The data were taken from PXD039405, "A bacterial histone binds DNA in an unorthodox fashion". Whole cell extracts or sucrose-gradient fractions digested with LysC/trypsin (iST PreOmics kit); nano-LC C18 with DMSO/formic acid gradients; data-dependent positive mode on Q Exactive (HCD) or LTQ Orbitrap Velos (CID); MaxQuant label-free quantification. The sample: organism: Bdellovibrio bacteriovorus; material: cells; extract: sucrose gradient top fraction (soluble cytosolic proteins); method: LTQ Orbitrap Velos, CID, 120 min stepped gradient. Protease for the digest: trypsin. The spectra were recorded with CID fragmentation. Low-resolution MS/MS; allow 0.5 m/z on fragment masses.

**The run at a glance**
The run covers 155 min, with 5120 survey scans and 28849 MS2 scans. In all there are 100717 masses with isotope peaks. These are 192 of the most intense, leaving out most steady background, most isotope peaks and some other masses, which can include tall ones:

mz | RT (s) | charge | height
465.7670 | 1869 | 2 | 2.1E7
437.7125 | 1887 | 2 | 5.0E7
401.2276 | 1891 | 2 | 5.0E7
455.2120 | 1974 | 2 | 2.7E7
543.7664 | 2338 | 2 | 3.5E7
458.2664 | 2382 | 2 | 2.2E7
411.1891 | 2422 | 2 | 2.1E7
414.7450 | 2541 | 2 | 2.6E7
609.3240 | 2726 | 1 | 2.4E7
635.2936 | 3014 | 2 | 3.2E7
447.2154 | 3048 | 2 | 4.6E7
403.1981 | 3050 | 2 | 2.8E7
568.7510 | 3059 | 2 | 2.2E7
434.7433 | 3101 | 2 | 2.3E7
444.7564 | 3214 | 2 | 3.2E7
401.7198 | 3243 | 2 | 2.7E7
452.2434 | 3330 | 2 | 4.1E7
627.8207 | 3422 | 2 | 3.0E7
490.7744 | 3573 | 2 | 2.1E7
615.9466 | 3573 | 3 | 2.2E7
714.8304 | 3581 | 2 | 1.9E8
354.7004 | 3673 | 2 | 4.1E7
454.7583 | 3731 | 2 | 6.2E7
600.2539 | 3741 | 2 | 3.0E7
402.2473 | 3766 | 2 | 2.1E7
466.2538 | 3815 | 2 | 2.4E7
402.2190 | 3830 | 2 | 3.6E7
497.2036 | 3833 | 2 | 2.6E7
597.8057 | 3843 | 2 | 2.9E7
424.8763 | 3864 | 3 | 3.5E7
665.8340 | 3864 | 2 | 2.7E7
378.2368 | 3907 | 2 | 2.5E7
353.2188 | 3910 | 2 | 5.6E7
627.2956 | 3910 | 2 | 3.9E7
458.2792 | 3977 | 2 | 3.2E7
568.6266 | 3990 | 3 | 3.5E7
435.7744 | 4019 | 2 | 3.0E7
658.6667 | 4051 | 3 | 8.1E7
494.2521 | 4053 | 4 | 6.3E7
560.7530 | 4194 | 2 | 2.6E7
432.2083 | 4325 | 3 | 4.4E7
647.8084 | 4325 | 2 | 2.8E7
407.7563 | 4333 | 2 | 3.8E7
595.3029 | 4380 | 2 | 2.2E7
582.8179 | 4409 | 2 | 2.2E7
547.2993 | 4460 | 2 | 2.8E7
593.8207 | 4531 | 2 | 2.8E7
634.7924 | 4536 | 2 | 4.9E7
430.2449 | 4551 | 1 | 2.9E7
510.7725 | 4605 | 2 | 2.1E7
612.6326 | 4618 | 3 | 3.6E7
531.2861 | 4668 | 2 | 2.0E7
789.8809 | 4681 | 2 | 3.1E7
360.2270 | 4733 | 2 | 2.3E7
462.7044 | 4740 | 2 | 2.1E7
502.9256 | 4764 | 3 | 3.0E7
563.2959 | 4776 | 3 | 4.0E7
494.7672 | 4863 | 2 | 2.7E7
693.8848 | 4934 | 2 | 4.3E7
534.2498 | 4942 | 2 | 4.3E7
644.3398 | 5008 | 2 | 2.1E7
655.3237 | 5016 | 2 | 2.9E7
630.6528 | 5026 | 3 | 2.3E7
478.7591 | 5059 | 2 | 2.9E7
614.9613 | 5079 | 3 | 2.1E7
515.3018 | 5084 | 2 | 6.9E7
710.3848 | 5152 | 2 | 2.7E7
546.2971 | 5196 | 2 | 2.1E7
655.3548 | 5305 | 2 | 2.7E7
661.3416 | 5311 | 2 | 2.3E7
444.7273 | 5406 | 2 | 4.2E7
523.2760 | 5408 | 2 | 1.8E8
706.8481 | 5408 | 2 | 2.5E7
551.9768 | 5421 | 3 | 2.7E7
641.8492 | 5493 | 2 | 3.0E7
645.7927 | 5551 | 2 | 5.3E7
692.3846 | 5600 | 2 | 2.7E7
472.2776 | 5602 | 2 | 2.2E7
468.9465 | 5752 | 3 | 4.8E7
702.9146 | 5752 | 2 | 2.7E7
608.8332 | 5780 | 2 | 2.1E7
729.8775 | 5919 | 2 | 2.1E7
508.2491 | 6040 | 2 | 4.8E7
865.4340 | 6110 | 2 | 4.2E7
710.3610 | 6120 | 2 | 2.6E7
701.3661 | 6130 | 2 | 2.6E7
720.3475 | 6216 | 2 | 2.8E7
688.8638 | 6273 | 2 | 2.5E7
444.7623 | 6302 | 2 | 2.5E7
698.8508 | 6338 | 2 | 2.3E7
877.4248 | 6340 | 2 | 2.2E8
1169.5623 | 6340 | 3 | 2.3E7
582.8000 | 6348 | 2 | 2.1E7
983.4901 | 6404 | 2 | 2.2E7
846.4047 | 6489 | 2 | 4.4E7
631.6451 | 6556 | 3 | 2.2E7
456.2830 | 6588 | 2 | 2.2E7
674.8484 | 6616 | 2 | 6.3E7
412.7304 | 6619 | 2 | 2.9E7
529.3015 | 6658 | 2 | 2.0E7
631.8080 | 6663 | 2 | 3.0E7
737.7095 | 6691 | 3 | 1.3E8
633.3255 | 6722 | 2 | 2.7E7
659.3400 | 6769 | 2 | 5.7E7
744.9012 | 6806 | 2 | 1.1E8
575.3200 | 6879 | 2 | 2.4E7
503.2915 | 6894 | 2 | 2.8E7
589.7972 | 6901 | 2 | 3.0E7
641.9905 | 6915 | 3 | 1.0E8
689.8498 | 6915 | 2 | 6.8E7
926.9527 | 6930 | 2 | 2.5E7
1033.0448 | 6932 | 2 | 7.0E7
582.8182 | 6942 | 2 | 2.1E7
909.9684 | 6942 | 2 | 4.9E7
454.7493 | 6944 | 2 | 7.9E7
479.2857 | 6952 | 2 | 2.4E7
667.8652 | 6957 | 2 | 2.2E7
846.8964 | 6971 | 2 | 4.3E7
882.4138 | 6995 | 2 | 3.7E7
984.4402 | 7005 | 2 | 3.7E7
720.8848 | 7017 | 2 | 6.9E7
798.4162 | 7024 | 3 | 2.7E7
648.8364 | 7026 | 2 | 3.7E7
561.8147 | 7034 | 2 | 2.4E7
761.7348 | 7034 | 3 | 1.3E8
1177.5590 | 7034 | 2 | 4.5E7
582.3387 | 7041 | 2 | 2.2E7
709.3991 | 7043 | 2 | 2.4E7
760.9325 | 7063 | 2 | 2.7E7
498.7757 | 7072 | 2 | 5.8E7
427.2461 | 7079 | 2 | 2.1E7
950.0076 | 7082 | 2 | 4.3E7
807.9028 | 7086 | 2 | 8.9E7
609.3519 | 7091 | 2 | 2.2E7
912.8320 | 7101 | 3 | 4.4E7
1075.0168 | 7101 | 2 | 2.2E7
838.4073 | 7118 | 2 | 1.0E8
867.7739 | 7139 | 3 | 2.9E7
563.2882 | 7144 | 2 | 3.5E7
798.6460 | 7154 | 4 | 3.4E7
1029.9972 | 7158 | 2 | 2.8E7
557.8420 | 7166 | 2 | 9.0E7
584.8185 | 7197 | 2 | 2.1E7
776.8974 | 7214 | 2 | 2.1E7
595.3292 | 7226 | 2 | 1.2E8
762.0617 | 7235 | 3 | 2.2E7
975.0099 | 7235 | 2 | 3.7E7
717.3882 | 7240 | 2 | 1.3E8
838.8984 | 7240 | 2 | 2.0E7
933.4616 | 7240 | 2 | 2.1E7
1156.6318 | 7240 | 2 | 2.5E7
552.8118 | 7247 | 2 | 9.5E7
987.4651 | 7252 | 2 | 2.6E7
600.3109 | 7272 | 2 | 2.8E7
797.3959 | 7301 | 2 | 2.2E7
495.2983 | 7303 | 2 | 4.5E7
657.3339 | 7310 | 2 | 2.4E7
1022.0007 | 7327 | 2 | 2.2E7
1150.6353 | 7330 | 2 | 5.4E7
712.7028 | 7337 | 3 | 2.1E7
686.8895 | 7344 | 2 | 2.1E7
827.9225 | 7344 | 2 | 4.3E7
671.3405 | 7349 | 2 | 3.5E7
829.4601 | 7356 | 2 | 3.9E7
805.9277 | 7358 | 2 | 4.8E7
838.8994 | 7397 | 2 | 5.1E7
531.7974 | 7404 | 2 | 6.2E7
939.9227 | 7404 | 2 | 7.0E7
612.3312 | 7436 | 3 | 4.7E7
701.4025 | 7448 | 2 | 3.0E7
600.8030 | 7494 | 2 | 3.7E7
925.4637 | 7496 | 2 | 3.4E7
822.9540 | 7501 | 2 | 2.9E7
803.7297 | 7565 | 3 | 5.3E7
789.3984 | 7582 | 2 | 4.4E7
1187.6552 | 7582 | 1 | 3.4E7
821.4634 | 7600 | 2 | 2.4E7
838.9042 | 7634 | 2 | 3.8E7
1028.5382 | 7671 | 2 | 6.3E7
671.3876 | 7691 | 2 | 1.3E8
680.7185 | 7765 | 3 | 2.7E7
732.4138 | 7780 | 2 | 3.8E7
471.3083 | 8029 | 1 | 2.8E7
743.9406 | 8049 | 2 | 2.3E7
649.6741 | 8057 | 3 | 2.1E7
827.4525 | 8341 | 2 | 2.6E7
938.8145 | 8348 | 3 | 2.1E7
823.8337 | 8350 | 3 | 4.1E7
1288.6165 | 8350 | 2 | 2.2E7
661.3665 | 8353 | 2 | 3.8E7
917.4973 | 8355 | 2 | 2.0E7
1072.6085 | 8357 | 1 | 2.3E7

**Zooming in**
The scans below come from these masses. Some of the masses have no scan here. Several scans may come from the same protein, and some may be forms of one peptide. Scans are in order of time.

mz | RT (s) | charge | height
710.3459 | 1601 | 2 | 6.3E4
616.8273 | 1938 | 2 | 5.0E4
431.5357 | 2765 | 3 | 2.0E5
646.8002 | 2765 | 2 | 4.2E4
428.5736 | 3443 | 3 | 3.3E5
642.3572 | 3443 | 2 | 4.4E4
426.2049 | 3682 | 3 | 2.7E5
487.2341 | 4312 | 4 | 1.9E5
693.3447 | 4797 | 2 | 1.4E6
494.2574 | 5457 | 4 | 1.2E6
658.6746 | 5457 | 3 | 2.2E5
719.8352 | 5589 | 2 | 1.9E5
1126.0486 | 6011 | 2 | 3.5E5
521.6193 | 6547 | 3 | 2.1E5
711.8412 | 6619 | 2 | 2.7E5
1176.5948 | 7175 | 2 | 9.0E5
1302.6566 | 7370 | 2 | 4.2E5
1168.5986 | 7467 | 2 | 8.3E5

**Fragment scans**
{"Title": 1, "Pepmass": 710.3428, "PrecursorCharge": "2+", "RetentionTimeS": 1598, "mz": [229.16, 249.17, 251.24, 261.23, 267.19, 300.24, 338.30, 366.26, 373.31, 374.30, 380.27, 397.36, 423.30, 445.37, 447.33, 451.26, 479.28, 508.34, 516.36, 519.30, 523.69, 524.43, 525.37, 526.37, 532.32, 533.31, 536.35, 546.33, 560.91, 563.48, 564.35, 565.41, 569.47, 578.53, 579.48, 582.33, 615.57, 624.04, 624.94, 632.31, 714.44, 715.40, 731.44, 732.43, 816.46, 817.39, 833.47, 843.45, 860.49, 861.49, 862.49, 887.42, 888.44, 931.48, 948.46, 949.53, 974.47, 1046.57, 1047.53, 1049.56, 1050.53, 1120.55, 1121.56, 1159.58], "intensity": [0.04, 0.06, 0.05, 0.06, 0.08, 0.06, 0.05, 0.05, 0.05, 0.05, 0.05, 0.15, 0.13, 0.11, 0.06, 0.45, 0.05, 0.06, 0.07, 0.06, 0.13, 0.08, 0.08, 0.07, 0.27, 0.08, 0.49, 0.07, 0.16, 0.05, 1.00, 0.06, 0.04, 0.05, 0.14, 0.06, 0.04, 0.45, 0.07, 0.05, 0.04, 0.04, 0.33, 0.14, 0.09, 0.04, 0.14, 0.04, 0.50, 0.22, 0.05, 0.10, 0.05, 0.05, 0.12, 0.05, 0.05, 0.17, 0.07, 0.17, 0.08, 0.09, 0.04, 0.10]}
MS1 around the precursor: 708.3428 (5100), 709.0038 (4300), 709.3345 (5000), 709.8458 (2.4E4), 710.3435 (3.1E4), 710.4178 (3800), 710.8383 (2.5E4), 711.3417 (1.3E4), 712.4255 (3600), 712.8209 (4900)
Identified fragments:
261.23	y2
447.33	y4
632.31	y5
833.47	y7
948.46	y8
1049.56	y9
525.37	y9^2
1120.55	y10
560.91	y10^2
229.16	b2
300.24	b3
1159.58	b11
816.46	y7-NH3
931.48	y8-NH3
817.39	y7-NH3 13C
949.53	y8 13C
1050.53	y9 13C
1121.56	y10 13C
Interpretation: DLAATDNSK[Carbamidomethyl]ADNK [tentative, 40%]
Source protein: Uncharacterized protein (Bd0149, Q6MRD8), if the peptide is right

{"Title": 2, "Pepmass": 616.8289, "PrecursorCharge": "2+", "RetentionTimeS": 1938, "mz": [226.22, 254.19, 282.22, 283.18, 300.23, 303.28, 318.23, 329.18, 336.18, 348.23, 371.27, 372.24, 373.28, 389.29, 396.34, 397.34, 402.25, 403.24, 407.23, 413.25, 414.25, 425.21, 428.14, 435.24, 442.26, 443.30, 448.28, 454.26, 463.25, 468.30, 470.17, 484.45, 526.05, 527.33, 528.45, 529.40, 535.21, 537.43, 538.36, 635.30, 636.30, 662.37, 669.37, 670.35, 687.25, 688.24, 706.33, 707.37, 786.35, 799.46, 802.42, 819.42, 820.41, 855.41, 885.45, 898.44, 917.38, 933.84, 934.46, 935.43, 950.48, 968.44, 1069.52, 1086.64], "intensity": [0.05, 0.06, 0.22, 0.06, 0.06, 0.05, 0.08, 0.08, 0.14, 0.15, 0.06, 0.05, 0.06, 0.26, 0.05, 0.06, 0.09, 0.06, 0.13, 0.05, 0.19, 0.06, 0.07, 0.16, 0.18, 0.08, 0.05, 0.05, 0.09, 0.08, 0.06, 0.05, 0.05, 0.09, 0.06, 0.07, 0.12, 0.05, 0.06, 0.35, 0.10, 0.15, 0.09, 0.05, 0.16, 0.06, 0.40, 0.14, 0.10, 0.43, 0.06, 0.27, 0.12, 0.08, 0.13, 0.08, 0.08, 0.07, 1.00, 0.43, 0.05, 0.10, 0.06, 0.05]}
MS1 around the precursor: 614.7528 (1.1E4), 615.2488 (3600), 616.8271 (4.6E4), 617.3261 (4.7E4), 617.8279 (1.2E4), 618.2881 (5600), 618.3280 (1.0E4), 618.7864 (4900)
Identified fragments:
348.23	y3
463.25	y4
635.30	y6
318.23	y6^2
706.33	y7
819.42	y8
934.46	y9
414.25	b3
527.33	b4
669.37	b6
885.45	b8
1086.64	b10
802.42	y8-NH3
917.38	y9-NH3
282.22	b2-NH3
396.34	b3-H2O
397.34	b3-NH3
1069.52	b10-NH3
636.30	y6 13C
670.35	b6 13C
707.37	y7 13C
820.41	y8 13C
935.43	y9 13C
Interpretation: IK[Carbamidomethyl]DLAATDNSK [leaning, 75%]
Source protein: Uncharacterized protein (Bd0149, Q6MRD8), if the peptide is right

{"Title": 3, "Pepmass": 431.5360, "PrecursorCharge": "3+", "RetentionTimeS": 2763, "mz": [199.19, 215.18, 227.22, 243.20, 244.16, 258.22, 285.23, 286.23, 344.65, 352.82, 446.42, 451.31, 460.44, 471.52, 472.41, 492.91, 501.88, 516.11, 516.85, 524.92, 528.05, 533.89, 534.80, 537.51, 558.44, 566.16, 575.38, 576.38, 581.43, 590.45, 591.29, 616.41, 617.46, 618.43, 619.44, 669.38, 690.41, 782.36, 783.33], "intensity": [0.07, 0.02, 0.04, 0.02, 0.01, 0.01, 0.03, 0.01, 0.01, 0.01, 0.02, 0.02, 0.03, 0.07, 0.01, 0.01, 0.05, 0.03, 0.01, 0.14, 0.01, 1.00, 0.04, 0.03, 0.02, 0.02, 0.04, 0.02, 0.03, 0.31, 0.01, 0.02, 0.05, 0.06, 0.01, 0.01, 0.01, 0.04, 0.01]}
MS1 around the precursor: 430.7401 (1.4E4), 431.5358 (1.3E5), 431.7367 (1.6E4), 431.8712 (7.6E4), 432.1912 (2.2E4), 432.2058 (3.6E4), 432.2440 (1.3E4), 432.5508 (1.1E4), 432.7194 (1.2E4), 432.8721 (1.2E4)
Identified fragments:
782.36	y6
460.44	y7^2
533.89	y8^2
590.45	y9^2
227.22	b2
524.92	y8-H2O^2
199.19	a2
783.33	y6 13C
Interpretation: IIFHSEDEM[Oxidation]R [confident, 99%]
Source protein: Dihydroorotase (pyrC, Q6MJT0)

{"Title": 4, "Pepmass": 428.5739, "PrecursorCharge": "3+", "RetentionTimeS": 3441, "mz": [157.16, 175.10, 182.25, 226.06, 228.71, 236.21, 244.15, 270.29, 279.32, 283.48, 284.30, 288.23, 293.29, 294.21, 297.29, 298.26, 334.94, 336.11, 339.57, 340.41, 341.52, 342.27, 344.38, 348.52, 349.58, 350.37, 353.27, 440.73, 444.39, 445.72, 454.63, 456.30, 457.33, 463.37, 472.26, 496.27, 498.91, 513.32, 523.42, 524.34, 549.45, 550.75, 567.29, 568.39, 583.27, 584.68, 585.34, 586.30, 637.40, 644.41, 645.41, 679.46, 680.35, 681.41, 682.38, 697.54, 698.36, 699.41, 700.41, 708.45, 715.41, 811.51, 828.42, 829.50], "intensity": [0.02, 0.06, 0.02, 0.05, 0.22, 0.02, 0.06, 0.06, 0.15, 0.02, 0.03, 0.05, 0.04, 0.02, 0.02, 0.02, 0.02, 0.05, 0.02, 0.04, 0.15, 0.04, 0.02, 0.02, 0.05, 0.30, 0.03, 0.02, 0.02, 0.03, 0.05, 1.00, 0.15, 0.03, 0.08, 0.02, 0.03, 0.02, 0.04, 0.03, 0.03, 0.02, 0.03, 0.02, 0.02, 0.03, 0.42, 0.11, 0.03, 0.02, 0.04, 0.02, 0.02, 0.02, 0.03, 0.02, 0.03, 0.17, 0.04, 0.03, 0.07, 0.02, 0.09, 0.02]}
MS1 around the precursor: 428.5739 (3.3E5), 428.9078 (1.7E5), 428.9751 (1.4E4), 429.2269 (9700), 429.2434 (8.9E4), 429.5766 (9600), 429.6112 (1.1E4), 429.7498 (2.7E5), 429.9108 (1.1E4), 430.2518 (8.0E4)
Identified fragments:
175.10	y1
288.23	y2
456.30	y4
228.71	y4^2
472.26	b4
828.42	b7
463.37	b8^2
350.37	y6^2 or b6^2
585.34	y5 or b5
699.41	y6 or b6
457.33	y4 13C
829.50	b7 13C
Interpretation: IRDSINEPALR [confident, 99%]
Source protein: Dihydroorotase (pyrC, Q6MJT0)

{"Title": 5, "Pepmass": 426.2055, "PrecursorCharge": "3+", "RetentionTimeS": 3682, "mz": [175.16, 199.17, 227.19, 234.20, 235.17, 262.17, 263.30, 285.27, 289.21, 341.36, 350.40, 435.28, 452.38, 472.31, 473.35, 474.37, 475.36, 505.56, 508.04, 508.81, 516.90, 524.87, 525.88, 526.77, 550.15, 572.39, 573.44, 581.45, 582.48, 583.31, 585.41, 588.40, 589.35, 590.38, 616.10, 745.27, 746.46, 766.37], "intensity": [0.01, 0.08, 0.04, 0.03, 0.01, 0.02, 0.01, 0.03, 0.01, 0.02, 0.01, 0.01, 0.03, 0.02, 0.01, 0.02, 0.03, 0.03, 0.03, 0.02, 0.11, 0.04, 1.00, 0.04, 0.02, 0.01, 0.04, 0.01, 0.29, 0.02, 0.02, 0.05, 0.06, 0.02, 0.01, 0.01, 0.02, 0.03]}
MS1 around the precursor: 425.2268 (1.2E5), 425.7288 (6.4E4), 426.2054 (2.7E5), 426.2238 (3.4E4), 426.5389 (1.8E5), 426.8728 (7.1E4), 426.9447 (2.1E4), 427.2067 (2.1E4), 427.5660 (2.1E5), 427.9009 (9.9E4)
Relative to scan 3, the neutral mass is about 15.99 Da lighter. The peaks in common include that scan's b2. Shifted by that mass, divided by the ion's charge: that scan's y6 to 766.37, y7^2 to 452.38, y8^2 to 525.88, y9^2 to 582.48.
Identified fragments:
766.37	y6
452.38	y7^2
525.88	y8^2
582.48	y9^2
227.19	b2
516.90	y8-H2O^2
573.44	y9-H2O^2
199.17	a2
Interpretation: IIFHSEDEMR [confident, 99%]
Source protein: Dihydroorotase (pyrC, Q6MJT0)

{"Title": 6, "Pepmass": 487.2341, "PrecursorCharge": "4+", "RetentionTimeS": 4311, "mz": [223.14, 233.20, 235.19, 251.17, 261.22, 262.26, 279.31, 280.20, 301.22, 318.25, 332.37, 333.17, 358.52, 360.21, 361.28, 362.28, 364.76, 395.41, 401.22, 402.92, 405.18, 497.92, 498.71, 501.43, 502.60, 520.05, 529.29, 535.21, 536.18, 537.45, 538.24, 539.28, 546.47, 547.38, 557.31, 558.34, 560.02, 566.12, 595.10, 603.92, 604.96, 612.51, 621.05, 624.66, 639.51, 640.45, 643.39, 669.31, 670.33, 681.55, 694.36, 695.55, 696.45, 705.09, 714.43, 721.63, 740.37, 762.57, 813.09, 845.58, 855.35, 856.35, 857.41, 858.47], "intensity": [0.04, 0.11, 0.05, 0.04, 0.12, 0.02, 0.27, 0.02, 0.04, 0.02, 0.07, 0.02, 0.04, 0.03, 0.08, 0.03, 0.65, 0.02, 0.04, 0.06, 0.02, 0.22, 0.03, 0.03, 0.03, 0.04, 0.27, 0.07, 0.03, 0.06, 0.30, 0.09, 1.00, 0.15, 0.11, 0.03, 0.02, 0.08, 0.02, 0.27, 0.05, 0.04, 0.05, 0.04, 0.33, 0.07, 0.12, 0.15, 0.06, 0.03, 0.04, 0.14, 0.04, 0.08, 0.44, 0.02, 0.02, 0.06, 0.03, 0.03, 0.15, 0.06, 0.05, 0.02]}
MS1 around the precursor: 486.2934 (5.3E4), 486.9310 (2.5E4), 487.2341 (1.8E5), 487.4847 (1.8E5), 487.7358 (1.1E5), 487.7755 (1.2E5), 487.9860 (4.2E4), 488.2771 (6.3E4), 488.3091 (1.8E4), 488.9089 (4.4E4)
Identified fragments:
361.28	y2
557.31	y4
279.31	y4^2
694.36	y5
497.92	y7^2
546.47	y8^2
364.76	y8^3
639.51	y10^2
566.12	y14^3
251.17	b2
538.24	b5
669.31	b6
740.37	b7
855.35	b8
695.55	b12^2
529.29	b14^3
233.20	b2-H2O
405.18	b4-H2O
223.14	a2
603.92	y9^2 or y15^3
362.28	y2 13C
558.34	y4 13C
670.33	b6 13C
856.35	b8 13C
Interpretation: HIATDMADPHYHPVWR [confident, 99%]
Source protein: Dihydroorotase (pyrC, Q6MJT0)

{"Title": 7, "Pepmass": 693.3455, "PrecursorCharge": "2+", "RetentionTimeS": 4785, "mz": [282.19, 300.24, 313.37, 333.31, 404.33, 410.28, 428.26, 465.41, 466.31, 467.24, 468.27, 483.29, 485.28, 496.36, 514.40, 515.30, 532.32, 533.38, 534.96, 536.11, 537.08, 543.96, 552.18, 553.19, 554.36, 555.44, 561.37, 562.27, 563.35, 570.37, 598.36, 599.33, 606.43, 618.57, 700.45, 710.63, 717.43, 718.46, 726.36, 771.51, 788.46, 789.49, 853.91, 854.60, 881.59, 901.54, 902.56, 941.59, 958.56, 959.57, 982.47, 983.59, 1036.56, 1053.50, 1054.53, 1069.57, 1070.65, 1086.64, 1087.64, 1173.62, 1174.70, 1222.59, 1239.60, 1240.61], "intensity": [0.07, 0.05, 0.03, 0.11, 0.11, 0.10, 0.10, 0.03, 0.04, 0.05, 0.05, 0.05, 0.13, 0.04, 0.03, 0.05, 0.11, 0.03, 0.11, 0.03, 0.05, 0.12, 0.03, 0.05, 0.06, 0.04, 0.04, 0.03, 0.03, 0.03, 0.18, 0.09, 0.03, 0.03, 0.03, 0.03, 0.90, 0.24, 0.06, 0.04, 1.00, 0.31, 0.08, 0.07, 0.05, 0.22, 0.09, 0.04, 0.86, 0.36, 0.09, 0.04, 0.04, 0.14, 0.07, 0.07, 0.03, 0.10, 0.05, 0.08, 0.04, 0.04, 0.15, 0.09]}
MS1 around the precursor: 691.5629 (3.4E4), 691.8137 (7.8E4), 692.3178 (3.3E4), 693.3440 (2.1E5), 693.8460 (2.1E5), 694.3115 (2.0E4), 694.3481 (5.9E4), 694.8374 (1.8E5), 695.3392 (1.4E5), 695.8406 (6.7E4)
Identified fragments:
333.31	y2
404.33	y3
532.32	y4
717.43	y6
788.46	y7
901.54	y8
958.56	y9
1086.64	y10
543.96	y10^2
1173.62	y11
300.24	b3
428.26	b4
485.28	b5
598.36	b6
726.36	b8
854.60	b9
982.47	b10
1053.50	b11
1239.60	b12
514.40	y4-H2O
515.30	y4-NH3
700.45	y6-NH3
771.51	y7-NH3
941.59	y9-NH3
1069.57	y10-NH3
282.19	b3-H2O
410.28	b4-H2O
467.24	b5-H2O
468.27	b5-NH3
1036.56	b11-NH3
1222.59	b12-NH3
570.37	a6
533.38	y4 13C
718.46	y6 13C
789.49	y7 13C
902.56	y8 13C
959.57	y9 13C
983.59	b10 13C
1054.53	b11 13C
1070.65	y10-NH3 13C
1087.64	y10 13C
1174.70	y11 13C
1240.61	b12 13C
Interpretation: DPSQGLAGQQAWK [confident, 99%]
Source protein: Uncharacterized protein (Bd0149, Q6MRD8)

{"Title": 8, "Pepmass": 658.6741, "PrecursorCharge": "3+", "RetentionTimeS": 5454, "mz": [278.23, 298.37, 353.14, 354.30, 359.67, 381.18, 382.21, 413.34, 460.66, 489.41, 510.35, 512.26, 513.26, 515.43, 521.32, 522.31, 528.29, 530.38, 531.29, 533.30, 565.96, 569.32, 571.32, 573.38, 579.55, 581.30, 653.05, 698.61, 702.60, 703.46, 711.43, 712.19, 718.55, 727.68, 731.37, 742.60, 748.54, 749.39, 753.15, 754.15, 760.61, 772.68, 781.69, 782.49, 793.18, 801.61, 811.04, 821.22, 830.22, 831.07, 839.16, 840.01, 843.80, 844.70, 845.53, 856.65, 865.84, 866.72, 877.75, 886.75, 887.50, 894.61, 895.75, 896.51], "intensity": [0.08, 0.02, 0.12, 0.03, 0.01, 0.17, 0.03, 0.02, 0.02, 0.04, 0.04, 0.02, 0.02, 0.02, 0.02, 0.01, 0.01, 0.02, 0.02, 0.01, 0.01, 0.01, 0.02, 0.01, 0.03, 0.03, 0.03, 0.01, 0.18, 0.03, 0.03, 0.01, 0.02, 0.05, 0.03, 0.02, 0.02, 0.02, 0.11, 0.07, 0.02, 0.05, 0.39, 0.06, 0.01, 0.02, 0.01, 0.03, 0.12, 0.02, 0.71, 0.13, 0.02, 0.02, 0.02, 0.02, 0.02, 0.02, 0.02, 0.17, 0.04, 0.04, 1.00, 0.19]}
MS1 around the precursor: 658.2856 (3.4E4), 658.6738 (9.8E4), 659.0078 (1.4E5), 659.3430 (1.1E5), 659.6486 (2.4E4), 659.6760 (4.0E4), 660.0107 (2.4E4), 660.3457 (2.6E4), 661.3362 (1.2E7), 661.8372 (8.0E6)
Identified fragments:
510.35	y4
581.30	y5
489.41	y9^2
702.60	y13^2
753.15	y14^2
839.16	y16^2
895.75	y17^2
781.69	b16^2 or y15^2
830.22	y16-H2O^2 or y16-NH3^2
886.75	y17-H2O^2 or y17-NH3^2
Interpretation: ALLDGTVDVIGSDHAPHTR [confident, 99%]
Source protein: Dihydroorotase (pyrC, Q6MJT0)

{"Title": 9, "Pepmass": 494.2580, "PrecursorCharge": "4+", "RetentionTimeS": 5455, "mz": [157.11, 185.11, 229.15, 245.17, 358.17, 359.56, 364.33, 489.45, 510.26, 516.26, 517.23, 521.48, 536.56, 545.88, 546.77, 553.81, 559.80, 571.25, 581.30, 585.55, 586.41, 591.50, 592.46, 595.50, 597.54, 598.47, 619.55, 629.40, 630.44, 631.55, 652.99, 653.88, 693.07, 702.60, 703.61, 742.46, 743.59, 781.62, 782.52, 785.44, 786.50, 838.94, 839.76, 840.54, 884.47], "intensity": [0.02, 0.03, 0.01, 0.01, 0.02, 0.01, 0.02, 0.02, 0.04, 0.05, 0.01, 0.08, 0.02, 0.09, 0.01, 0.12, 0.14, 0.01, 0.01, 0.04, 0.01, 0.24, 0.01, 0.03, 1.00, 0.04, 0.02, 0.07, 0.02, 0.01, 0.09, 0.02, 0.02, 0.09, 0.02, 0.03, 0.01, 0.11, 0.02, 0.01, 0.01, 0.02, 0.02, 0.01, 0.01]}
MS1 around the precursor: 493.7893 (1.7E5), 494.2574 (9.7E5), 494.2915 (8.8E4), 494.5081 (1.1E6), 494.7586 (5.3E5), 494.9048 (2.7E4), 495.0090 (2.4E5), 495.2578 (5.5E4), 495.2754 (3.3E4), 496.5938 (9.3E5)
Same neutral mass as scan 8, in a different charge state and at about the same time. Recurring here: scan 8's y4, y13^2 and y16^2.
Identified fragments:
510.26	y4
545.88	y10^2
364.33	y10^3
595.50	y11^2
652.99	y12^2
702.60	y13^2
521.48	y15^3
838.94	y16^2
559.80	y16^3
597.54	y17^3
185.11	b2
553.81	y16-H2O^3
591.50	y17-H2O^3
781.62	y15^2 or b16^2
Interpretation: ALLDGTVDVIGSDHAPHTR [confident, 99%]
Source protein: Dihydroorotase (pyrC, Q6MJT0)

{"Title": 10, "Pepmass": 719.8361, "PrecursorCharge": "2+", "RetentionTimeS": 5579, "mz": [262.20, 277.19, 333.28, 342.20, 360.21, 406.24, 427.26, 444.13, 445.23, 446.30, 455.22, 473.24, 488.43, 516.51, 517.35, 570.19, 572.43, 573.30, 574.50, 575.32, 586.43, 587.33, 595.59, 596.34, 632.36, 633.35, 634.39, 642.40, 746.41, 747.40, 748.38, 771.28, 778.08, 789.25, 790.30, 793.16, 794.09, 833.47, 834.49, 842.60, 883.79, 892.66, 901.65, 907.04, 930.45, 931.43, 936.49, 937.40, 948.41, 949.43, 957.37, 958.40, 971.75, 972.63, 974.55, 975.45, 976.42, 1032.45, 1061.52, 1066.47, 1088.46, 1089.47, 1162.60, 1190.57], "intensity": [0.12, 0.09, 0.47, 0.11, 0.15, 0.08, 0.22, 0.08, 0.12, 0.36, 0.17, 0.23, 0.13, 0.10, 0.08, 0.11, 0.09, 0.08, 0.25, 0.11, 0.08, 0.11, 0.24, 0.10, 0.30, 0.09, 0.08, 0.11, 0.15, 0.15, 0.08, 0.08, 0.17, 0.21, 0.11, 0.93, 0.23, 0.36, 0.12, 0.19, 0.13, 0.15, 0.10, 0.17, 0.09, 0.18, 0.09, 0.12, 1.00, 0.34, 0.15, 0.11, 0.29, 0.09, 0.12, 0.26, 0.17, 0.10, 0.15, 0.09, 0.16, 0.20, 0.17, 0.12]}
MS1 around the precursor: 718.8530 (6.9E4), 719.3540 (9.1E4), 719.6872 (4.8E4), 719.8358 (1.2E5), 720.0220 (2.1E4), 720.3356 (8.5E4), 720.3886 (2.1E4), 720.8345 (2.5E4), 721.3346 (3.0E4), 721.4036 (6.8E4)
Identified fragments:
262.20	y2
333.28	y3
446.30	y4
632.36	y5
833.47	y7
948.41	y8
1061.52	y9
1162.60	y10
277.19	b2
930.45	y8-H2O
931.43	y8-NH3
473.24	b4-H2O
789.25	b7-H2O
975.45	b8-H2O
1088.46	b9-H2O
1089.47	b9-NH3
360.21	b3-H2O or y6^2
633.35	y5 13C
834.49	y7 13C
949.43	y8 13C
Interpretation: EM[Oxidation]TIDNSWIASR [confident, 99%]
Source protein: Dihydroorotase (pyrC, Q6MJT0)

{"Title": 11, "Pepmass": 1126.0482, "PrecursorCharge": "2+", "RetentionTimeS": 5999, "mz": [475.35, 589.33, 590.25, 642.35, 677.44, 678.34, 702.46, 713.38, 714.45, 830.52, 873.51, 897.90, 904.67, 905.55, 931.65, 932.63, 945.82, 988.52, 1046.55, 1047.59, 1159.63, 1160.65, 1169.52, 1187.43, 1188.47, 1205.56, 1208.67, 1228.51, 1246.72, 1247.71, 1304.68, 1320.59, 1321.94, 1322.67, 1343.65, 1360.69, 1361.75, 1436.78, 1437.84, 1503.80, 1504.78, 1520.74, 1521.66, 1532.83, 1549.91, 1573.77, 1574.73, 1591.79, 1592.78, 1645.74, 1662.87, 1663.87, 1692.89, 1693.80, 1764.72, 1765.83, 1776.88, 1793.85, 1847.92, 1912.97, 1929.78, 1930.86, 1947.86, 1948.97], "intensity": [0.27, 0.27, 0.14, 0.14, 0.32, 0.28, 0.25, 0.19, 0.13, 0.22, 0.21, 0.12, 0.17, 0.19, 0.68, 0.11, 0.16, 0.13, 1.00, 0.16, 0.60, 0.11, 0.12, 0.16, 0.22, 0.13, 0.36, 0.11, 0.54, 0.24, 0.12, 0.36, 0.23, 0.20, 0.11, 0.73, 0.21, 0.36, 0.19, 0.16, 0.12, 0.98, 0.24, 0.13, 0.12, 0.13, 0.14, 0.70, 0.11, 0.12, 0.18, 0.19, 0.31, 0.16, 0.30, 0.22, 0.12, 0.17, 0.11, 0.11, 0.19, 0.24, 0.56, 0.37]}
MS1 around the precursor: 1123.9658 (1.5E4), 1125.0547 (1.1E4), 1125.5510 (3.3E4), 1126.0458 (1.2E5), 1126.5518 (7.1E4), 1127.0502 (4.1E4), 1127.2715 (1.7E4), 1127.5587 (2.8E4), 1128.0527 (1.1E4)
Identified fragments:
475.35	y5
589.33	y6
702.46	y7
830.52	y8
931.65	y9
1046.55	y10
1159.63	y11
1246.72	y12
1360.69	y13
1520.74	y14
1591.79	y15
1692.89	y16
1793.85	y17
1205.56	b11
1320.59	b12
1662.87	b15
1847.92	b17
1343.65	y13-NH3
1503.80	y14-NH3
1573.77	y15-H2O
1574.73	y15-NH3
642.35	b6-H2O
713.38	b7-H2O
873.51	b8-H2O
988.52	b9-NH3
1188.47	b11-NH3
1645.74	b15-NH3
1776.88	b16 or y17-NH3
932.63	y9 13C
1047.59	y10 13C
1160.65	y11 13C
1247.71	y12 13C
1361.75	y13 13C
1504.78	y14-NH3 13C
1521.66	y14 13C
1592.78	y15 13C
1663.87	b15 13C
1693.80	y16 13C
Interpretation: TLENTTAC[Carbamidomethyl]NSLDTQLNAVSAK [confident, 99%]
Source protein: Uncharacterized protein (Bd0149, Q6MRD8)

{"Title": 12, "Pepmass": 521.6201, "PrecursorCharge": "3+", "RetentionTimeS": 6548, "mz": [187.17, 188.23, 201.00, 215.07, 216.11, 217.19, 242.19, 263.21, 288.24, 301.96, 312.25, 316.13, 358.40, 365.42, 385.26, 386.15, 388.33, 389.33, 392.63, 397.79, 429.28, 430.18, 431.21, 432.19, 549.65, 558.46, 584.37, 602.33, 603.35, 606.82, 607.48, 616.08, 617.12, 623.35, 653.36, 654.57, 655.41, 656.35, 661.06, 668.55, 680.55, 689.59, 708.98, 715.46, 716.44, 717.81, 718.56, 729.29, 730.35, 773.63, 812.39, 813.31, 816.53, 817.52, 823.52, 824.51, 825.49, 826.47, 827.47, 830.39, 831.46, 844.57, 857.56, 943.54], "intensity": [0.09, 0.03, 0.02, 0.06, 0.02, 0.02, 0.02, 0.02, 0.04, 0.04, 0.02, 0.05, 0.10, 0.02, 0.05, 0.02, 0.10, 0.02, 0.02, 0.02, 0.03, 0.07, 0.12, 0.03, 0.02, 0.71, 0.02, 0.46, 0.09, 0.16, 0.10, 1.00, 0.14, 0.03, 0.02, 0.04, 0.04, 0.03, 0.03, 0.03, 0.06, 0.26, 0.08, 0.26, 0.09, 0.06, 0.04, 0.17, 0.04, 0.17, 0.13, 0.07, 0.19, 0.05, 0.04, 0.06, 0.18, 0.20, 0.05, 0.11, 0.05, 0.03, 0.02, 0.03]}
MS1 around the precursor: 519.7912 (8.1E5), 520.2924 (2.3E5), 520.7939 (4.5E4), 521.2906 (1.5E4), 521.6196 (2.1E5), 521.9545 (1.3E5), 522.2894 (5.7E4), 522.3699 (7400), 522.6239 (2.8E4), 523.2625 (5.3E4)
Identified fragments:
388.33	y3
602.33	y5
715.46	y6
358.40	y6^2
816.53	y7
558.46	y10^2
616.08	y11^2
689.59	y12^2
584.37	y5-H2O
606.82	y11-H2O^2
316.13	b3-NH3
430.18	b4-H2O
431.21	b4-NH3
729.29	b7-H2O
830.39	b8-H2O
708.98	b13^2 or y13-H2O^2
389.33	y3 13C
432.19	b4-NH3 13C
603.35	y5 13C
716.44	y6 13C
817.52	y7 13C
831.46	b8-H2O 13C
Interpretation: QGFDADITIVDLKK [confident, 99%]
Source protein: Dihydroorotase (pyrC, Q6MJT0)

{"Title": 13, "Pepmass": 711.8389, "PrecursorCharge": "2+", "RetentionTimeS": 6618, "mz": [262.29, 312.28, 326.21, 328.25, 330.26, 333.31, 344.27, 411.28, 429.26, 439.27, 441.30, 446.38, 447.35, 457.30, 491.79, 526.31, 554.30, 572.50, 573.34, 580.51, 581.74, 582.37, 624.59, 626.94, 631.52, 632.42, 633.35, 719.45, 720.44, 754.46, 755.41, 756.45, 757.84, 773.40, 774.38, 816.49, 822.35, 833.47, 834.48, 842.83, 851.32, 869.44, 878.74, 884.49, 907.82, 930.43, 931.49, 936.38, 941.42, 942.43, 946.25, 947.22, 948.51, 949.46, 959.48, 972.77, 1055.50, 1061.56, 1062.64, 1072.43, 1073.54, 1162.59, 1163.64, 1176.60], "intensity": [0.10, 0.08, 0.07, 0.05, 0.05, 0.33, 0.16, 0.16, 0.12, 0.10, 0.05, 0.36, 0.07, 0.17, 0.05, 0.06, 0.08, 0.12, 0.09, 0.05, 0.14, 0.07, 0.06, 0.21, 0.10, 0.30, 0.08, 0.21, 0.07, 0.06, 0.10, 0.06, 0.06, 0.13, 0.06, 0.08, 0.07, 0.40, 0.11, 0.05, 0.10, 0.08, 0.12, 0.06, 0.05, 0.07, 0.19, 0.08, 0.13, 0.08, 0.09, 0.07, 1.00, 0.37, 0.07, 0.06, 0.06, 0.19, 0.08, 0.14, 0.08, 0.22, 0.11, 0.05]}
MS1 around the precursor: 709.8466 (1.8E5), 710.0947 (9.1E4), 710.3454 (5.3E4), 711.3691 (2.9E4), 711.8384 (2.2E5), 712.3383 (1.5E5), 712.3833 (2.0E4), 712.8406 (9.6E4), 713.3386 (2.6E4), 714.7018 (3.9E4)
Relative to scan 10, the neutral mass is about 15.99 Da lighter. The peaks in common include scan 10's y2, y3, y4, y5, y7, y8, y9 and y10.
Identified fragments:
262.29	y2
333.31	y3
446.38	y4
632.42	y5
719.45	y6
833.47	y7
948.51	y8
1061.56	y9
1162.59	y10
429.26	y4-NH3
816.49	y7-NH3
930.43	y8-H2O
931.49	y8-NH3
344.27	b3-H2O
457.30	b4-H2O
773.40	b7-H2O
959.48	b8-H2O
633.35	y5 13C
720.44	y6 13C
834.48	y7 13C
949.46	y8 13C
1163.64	y10 13C
Interpretation: EMTIDNSWIASR [confident, 99%]
Source protein: Dihydroorotase (pyrC, Q6MJT0)

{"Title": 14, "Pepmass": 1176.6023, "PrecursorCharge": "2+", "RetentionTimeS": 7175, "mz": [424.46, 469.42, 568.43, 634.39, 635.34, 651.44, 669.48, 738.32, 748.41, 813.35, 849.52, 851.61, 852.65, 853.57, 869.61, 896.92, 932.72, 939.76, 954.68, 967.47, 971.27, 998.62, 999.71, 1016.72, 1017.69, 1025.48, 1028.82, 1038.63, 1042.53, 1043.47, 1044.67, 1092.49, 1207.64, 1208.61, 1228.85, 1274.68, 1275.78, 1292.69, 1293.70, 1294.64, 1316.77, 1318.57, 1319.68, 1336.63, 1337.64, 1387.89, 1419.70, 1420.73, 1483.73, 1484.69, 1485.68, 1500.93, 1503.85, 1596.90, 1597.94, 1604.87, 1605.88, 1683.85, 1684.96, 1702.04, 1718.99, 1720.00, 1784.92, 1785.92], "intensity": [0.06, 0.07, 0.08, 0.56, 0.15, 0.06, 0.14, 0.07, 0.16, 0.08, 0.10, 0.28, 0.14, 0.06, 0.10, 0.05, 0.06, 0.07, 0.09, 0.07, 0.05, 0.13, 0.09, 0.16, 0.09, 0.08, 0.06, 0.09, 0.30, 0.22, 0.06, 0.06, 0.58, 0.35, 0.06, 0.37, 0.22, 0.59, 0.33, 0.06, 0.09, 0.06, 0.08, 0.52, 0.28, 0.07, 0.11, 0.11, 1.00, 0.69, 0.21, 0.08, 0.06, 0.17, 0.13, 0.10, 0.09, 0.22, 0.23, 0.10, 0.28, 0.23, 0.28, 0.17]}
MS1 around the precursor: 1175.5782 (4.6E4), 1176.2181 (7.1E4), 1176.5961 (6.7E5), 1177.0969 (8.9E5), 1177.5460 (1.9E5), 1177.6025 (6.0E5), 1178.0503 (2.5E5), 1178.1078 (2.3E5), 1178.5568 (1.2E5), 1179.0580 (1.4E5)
Identified fragments:
634.39	y6
748.41	y7
849.52	y8
1207.64	y11
1336.63	y12
1483.73	y13
1596.90	y14
1683.85	y15
1784.92	y16
971.27	y18^2
469.42	b6
568.43	b7
669.48	b8
869.61	b10
1016.72	b11
1292.69	b13
1503.85	b15
1604.87	b16
1718.99	b17
1042.53	y10-H2O
1318.57	y12-H2O
1319.68	y12-NH3
651.44	b8-H2O
851.61	b10-H2O
998.62	b11-H2O
1274.68	b13-H2O
635.34	y6 13C
852.65	b10-H2O 13C
1017.69	b11 13C
1043.47	y10-H2O 13C
1208.61	y11 13C
1275.78	b13-H2O 13C
1293.70	b13 13C
1337.64	y12 13C
1484.69	y13 13C
1597.94	y14 13C
1605.88	b16 13C
1684.96	y15 13C
1720.00	b17 13C
1785.92	y16 13C
Interpretation: AAVLGGVTSIFEM[Oxidation]PNTNPSTTTK [fairly confident, 90%]
Source protein: Dihydroorotase (pyrC, Q6MJT0)

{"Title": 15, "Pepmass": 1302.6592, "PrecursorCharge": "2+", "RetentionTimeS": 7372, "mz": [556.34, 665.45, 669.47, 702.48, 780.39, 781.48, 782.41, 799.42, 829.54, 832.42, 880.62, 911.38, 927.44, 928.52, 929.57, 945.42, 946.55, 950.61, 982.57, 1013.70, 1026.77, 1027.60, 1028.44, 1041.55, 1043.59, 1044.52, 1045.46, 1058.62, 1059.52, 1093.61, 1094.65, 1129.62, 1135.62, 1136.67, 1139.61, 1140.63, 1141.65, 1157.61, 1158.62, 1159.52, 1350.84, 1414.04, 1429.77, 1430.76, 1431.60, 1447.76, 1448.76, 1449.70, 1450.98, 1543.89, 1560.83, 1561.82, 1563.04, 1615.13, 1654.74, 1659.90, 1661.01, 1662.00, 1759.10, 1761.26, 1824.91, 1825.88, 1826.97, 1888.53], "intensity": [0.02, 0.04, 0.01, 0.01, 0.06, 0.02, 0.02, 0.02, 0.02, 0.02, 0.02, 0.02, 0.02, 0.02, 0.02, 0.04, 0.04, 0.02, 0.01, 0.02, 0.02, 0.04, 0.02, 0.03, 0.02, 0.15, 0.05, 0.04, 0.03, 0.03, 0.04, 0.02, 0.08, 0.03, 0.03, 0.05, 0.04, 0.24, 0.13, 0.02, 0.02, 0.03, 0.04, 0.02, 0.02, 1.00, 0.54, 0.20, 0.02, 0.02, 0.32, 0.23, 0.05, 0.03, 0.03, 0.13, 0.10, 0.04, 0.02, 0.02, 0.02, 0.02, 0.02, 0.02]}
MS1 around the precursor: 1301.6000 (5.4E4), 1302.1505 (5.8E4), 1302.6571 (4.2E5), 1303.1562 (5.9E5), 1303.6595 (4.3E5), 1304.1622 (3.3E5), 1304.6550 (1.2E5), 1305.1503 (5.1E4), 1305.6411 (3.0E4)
Identified fragments:
665.45	y5
780.39	y6
1135.62	y10
1447.76	y13
1560.83	y14
1659.90	y15
1058.62	y19^2
945.42	b8
1044.52	b9
1157.61	b10
1654.74	b15
1824.91	b17
1429.77	y13-H2O
927.44	b8-H2O
928.52	b8-NH3
1027.60	b9-NH3
1139.61	b10-H2O
1140.63	b10-NH3
781.48	y6 13C
1028.44	b9-NH3 13C
1045.46	b9 13C
1136.67	y10 13C
1141.65	b10-NH3 13C
1158.62	b10 13C
1448.76	y13 13C
1561.82	y14 13C
1661.01	y15 13C
1825.88	b17 13C
Interpretation: LVM[Oxidation]ENDQVVLPSQGQAVDFLETR [fairly confident, 90%]
Source protein: Dihydroorotase (pyrC, Q6MJT0)

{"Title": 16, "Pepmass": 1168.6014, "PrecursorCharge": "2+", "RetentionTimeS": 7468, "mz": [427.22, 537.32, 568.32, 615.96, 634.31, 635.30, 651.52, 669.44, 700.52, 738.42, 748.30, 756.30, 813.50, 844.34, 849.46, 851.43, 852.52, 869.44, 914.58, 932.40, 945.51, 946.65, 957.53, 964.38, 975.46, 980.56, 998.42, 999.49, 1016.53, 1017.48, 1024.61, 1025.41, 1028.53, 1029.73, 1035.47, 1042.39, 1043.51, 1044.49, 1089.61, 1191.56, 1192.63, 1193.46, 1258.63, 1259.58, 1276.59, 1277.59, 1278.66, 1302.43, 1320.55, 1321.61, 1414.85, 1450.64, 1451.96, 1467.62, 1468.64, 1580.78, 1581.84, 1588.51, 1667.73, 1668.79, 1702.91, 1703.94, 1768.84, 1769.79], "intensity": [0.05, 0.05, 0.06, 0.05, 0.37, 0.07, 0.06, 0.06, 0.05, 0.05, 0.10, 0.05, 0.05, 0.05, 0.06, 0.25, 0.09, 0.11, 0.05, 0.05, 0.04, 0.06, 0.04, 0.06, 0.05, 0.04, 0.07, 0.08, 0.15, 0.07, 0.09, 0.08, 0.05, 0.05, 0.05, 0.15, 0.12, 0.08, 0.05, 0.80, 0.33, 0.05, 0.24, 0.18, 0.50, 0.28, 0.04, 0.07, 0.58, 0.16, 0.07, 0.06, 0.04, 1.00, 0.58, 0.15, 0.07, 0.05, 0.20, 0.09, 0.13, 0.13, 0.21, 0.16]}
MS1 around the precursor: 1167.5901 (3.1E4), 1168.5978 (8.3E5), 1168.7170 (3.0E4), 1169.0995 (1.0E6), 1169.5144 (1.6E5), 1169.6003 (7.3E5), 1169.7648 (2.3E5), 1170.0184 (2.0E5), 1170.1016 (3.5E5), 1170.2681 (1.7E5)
Relative to scan 14, this peptide measures about 16.00 Da lighter. The peaks in common include scan 14's b7, b8, b10, b11, y6, y7 and y8. Shifted by that mass: that scan's b13 to 1276.59, b17 to 1702.91, y11 to 1191.56, y12 to 1320.55, y13 to 1467.62.
Identified fragments:
537.32	y5
634.31	y6
748.30	y7
849.46	y8
1191.56	y11
1320.55	y12
1467.62	y13
1580.78	y14
1667.73	y15
1768.84	y16
568.32	b7
669.44	b8
756.30	b9
869.44	b10
1016.53	b11
1276.59	b13
1702.91	b17
945.51	y9-H2O
1042.39	y10-H2O
1450.64	y13-NH3
738.42	b9-H2O
851.43	b10-H2O
998.42	b11-H2O
999.49	b11-NH3
1258.63	b13-H2O
635.30	y6 13C
852.52	b10-H2O 13C
1017.48	b11 13C
1043.51	y10-H2O 13C
1192.63	y11 13C
1259.58	b13-H2O 13C
1277.59	b13 13C
1321.61	y12 13C
1468.64	y13 13C
1581.84	y14 13C
1668.79	y15 13C
1703.94	b17 13C
1769.79	y16 13C
Interpretation: AAVLGGVTSIFEMPNTNPSTTTK [confident, 99%]
Source protein: Dihydroorotase (pyrC, Q6MJT0)

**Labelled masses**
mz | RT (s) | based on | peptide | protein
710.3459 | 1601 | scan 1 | DLAATDNSK[Carbamidomethyl]ADNK (only a guess) | Uncharacterized protein (Q6MRD8), if the peptide is right
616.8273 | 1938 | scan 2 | IK[Carbamidomethyl]DLAATDNSK (uncertain) | Uncharacterized protein (Q6MRD8), if the peptide is right
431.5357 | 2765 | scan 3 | IIFHSEDEM[Oxidation]R | pyrC
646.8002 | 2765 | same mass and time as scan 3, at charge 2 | IIFHSEDEM[Oxidation]R | pyrC
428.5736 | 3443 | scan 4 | IRDSINEPALR | pyrC
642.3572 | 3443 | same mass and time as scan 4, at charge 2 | IRDSINEPALR | pyrC
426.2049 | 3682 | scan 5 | IIFHSEDEMR | pyrC
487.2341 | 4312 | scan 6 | HIATDMADPHYHPVWR | pyrC
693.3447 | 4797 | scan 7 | DPSQGLAGQQAWK | Uncharacterized protein (Q6MRD8)
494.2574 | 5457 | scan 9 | ALLDGTVDVIGSDHAPHTR | pyrC
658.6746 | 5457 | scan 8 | ALLDGTVDVIGSDHAPHTR | pyrC
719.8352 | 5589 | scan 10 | EM[Oxidation]TIDNSWIASR | pyrC
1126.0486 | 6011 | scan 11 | TLENTTAC[Carbamidomethyl]NSLDTQLNAVSAK | Uncharacterized protein (Q6MRD8)
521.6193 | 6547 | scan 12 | QGFDADITIVDLKK | pyrC
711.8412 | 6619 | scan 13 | EMTIDNSWIASR | pyrC
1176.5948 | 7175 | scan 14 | AAVLGGVTSIFEM[Oxidation]PNTNPSTTTK | pyrC
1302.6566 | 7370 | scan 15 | LVM[Oxidation]ENDQVVLPSQGQAVDFLETR | pyrC
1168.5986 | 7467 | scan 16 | AAVLGGVTSIFEMPNTNPSTTTK | pyrC

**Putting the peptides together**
- Scans 3, 4, 5, 6, 8, 9, 10, 12, 13, 14, 15 and 16: 8 peptides of Dihydroorotase (pyrC, Q6MJT0). These scans cover residues 42-52, 89-111, 185-194, 200-215, 301-319, 379-404 and 428-450 of its 451 residues.
- Scans 7 and 11: 2 peptides of Uncharacterized protein (Bd0149, Q6MRD8). These scans cover residues 200-220 and 445-457 of its 486 residues. Scans 1 and 2 may belong here too.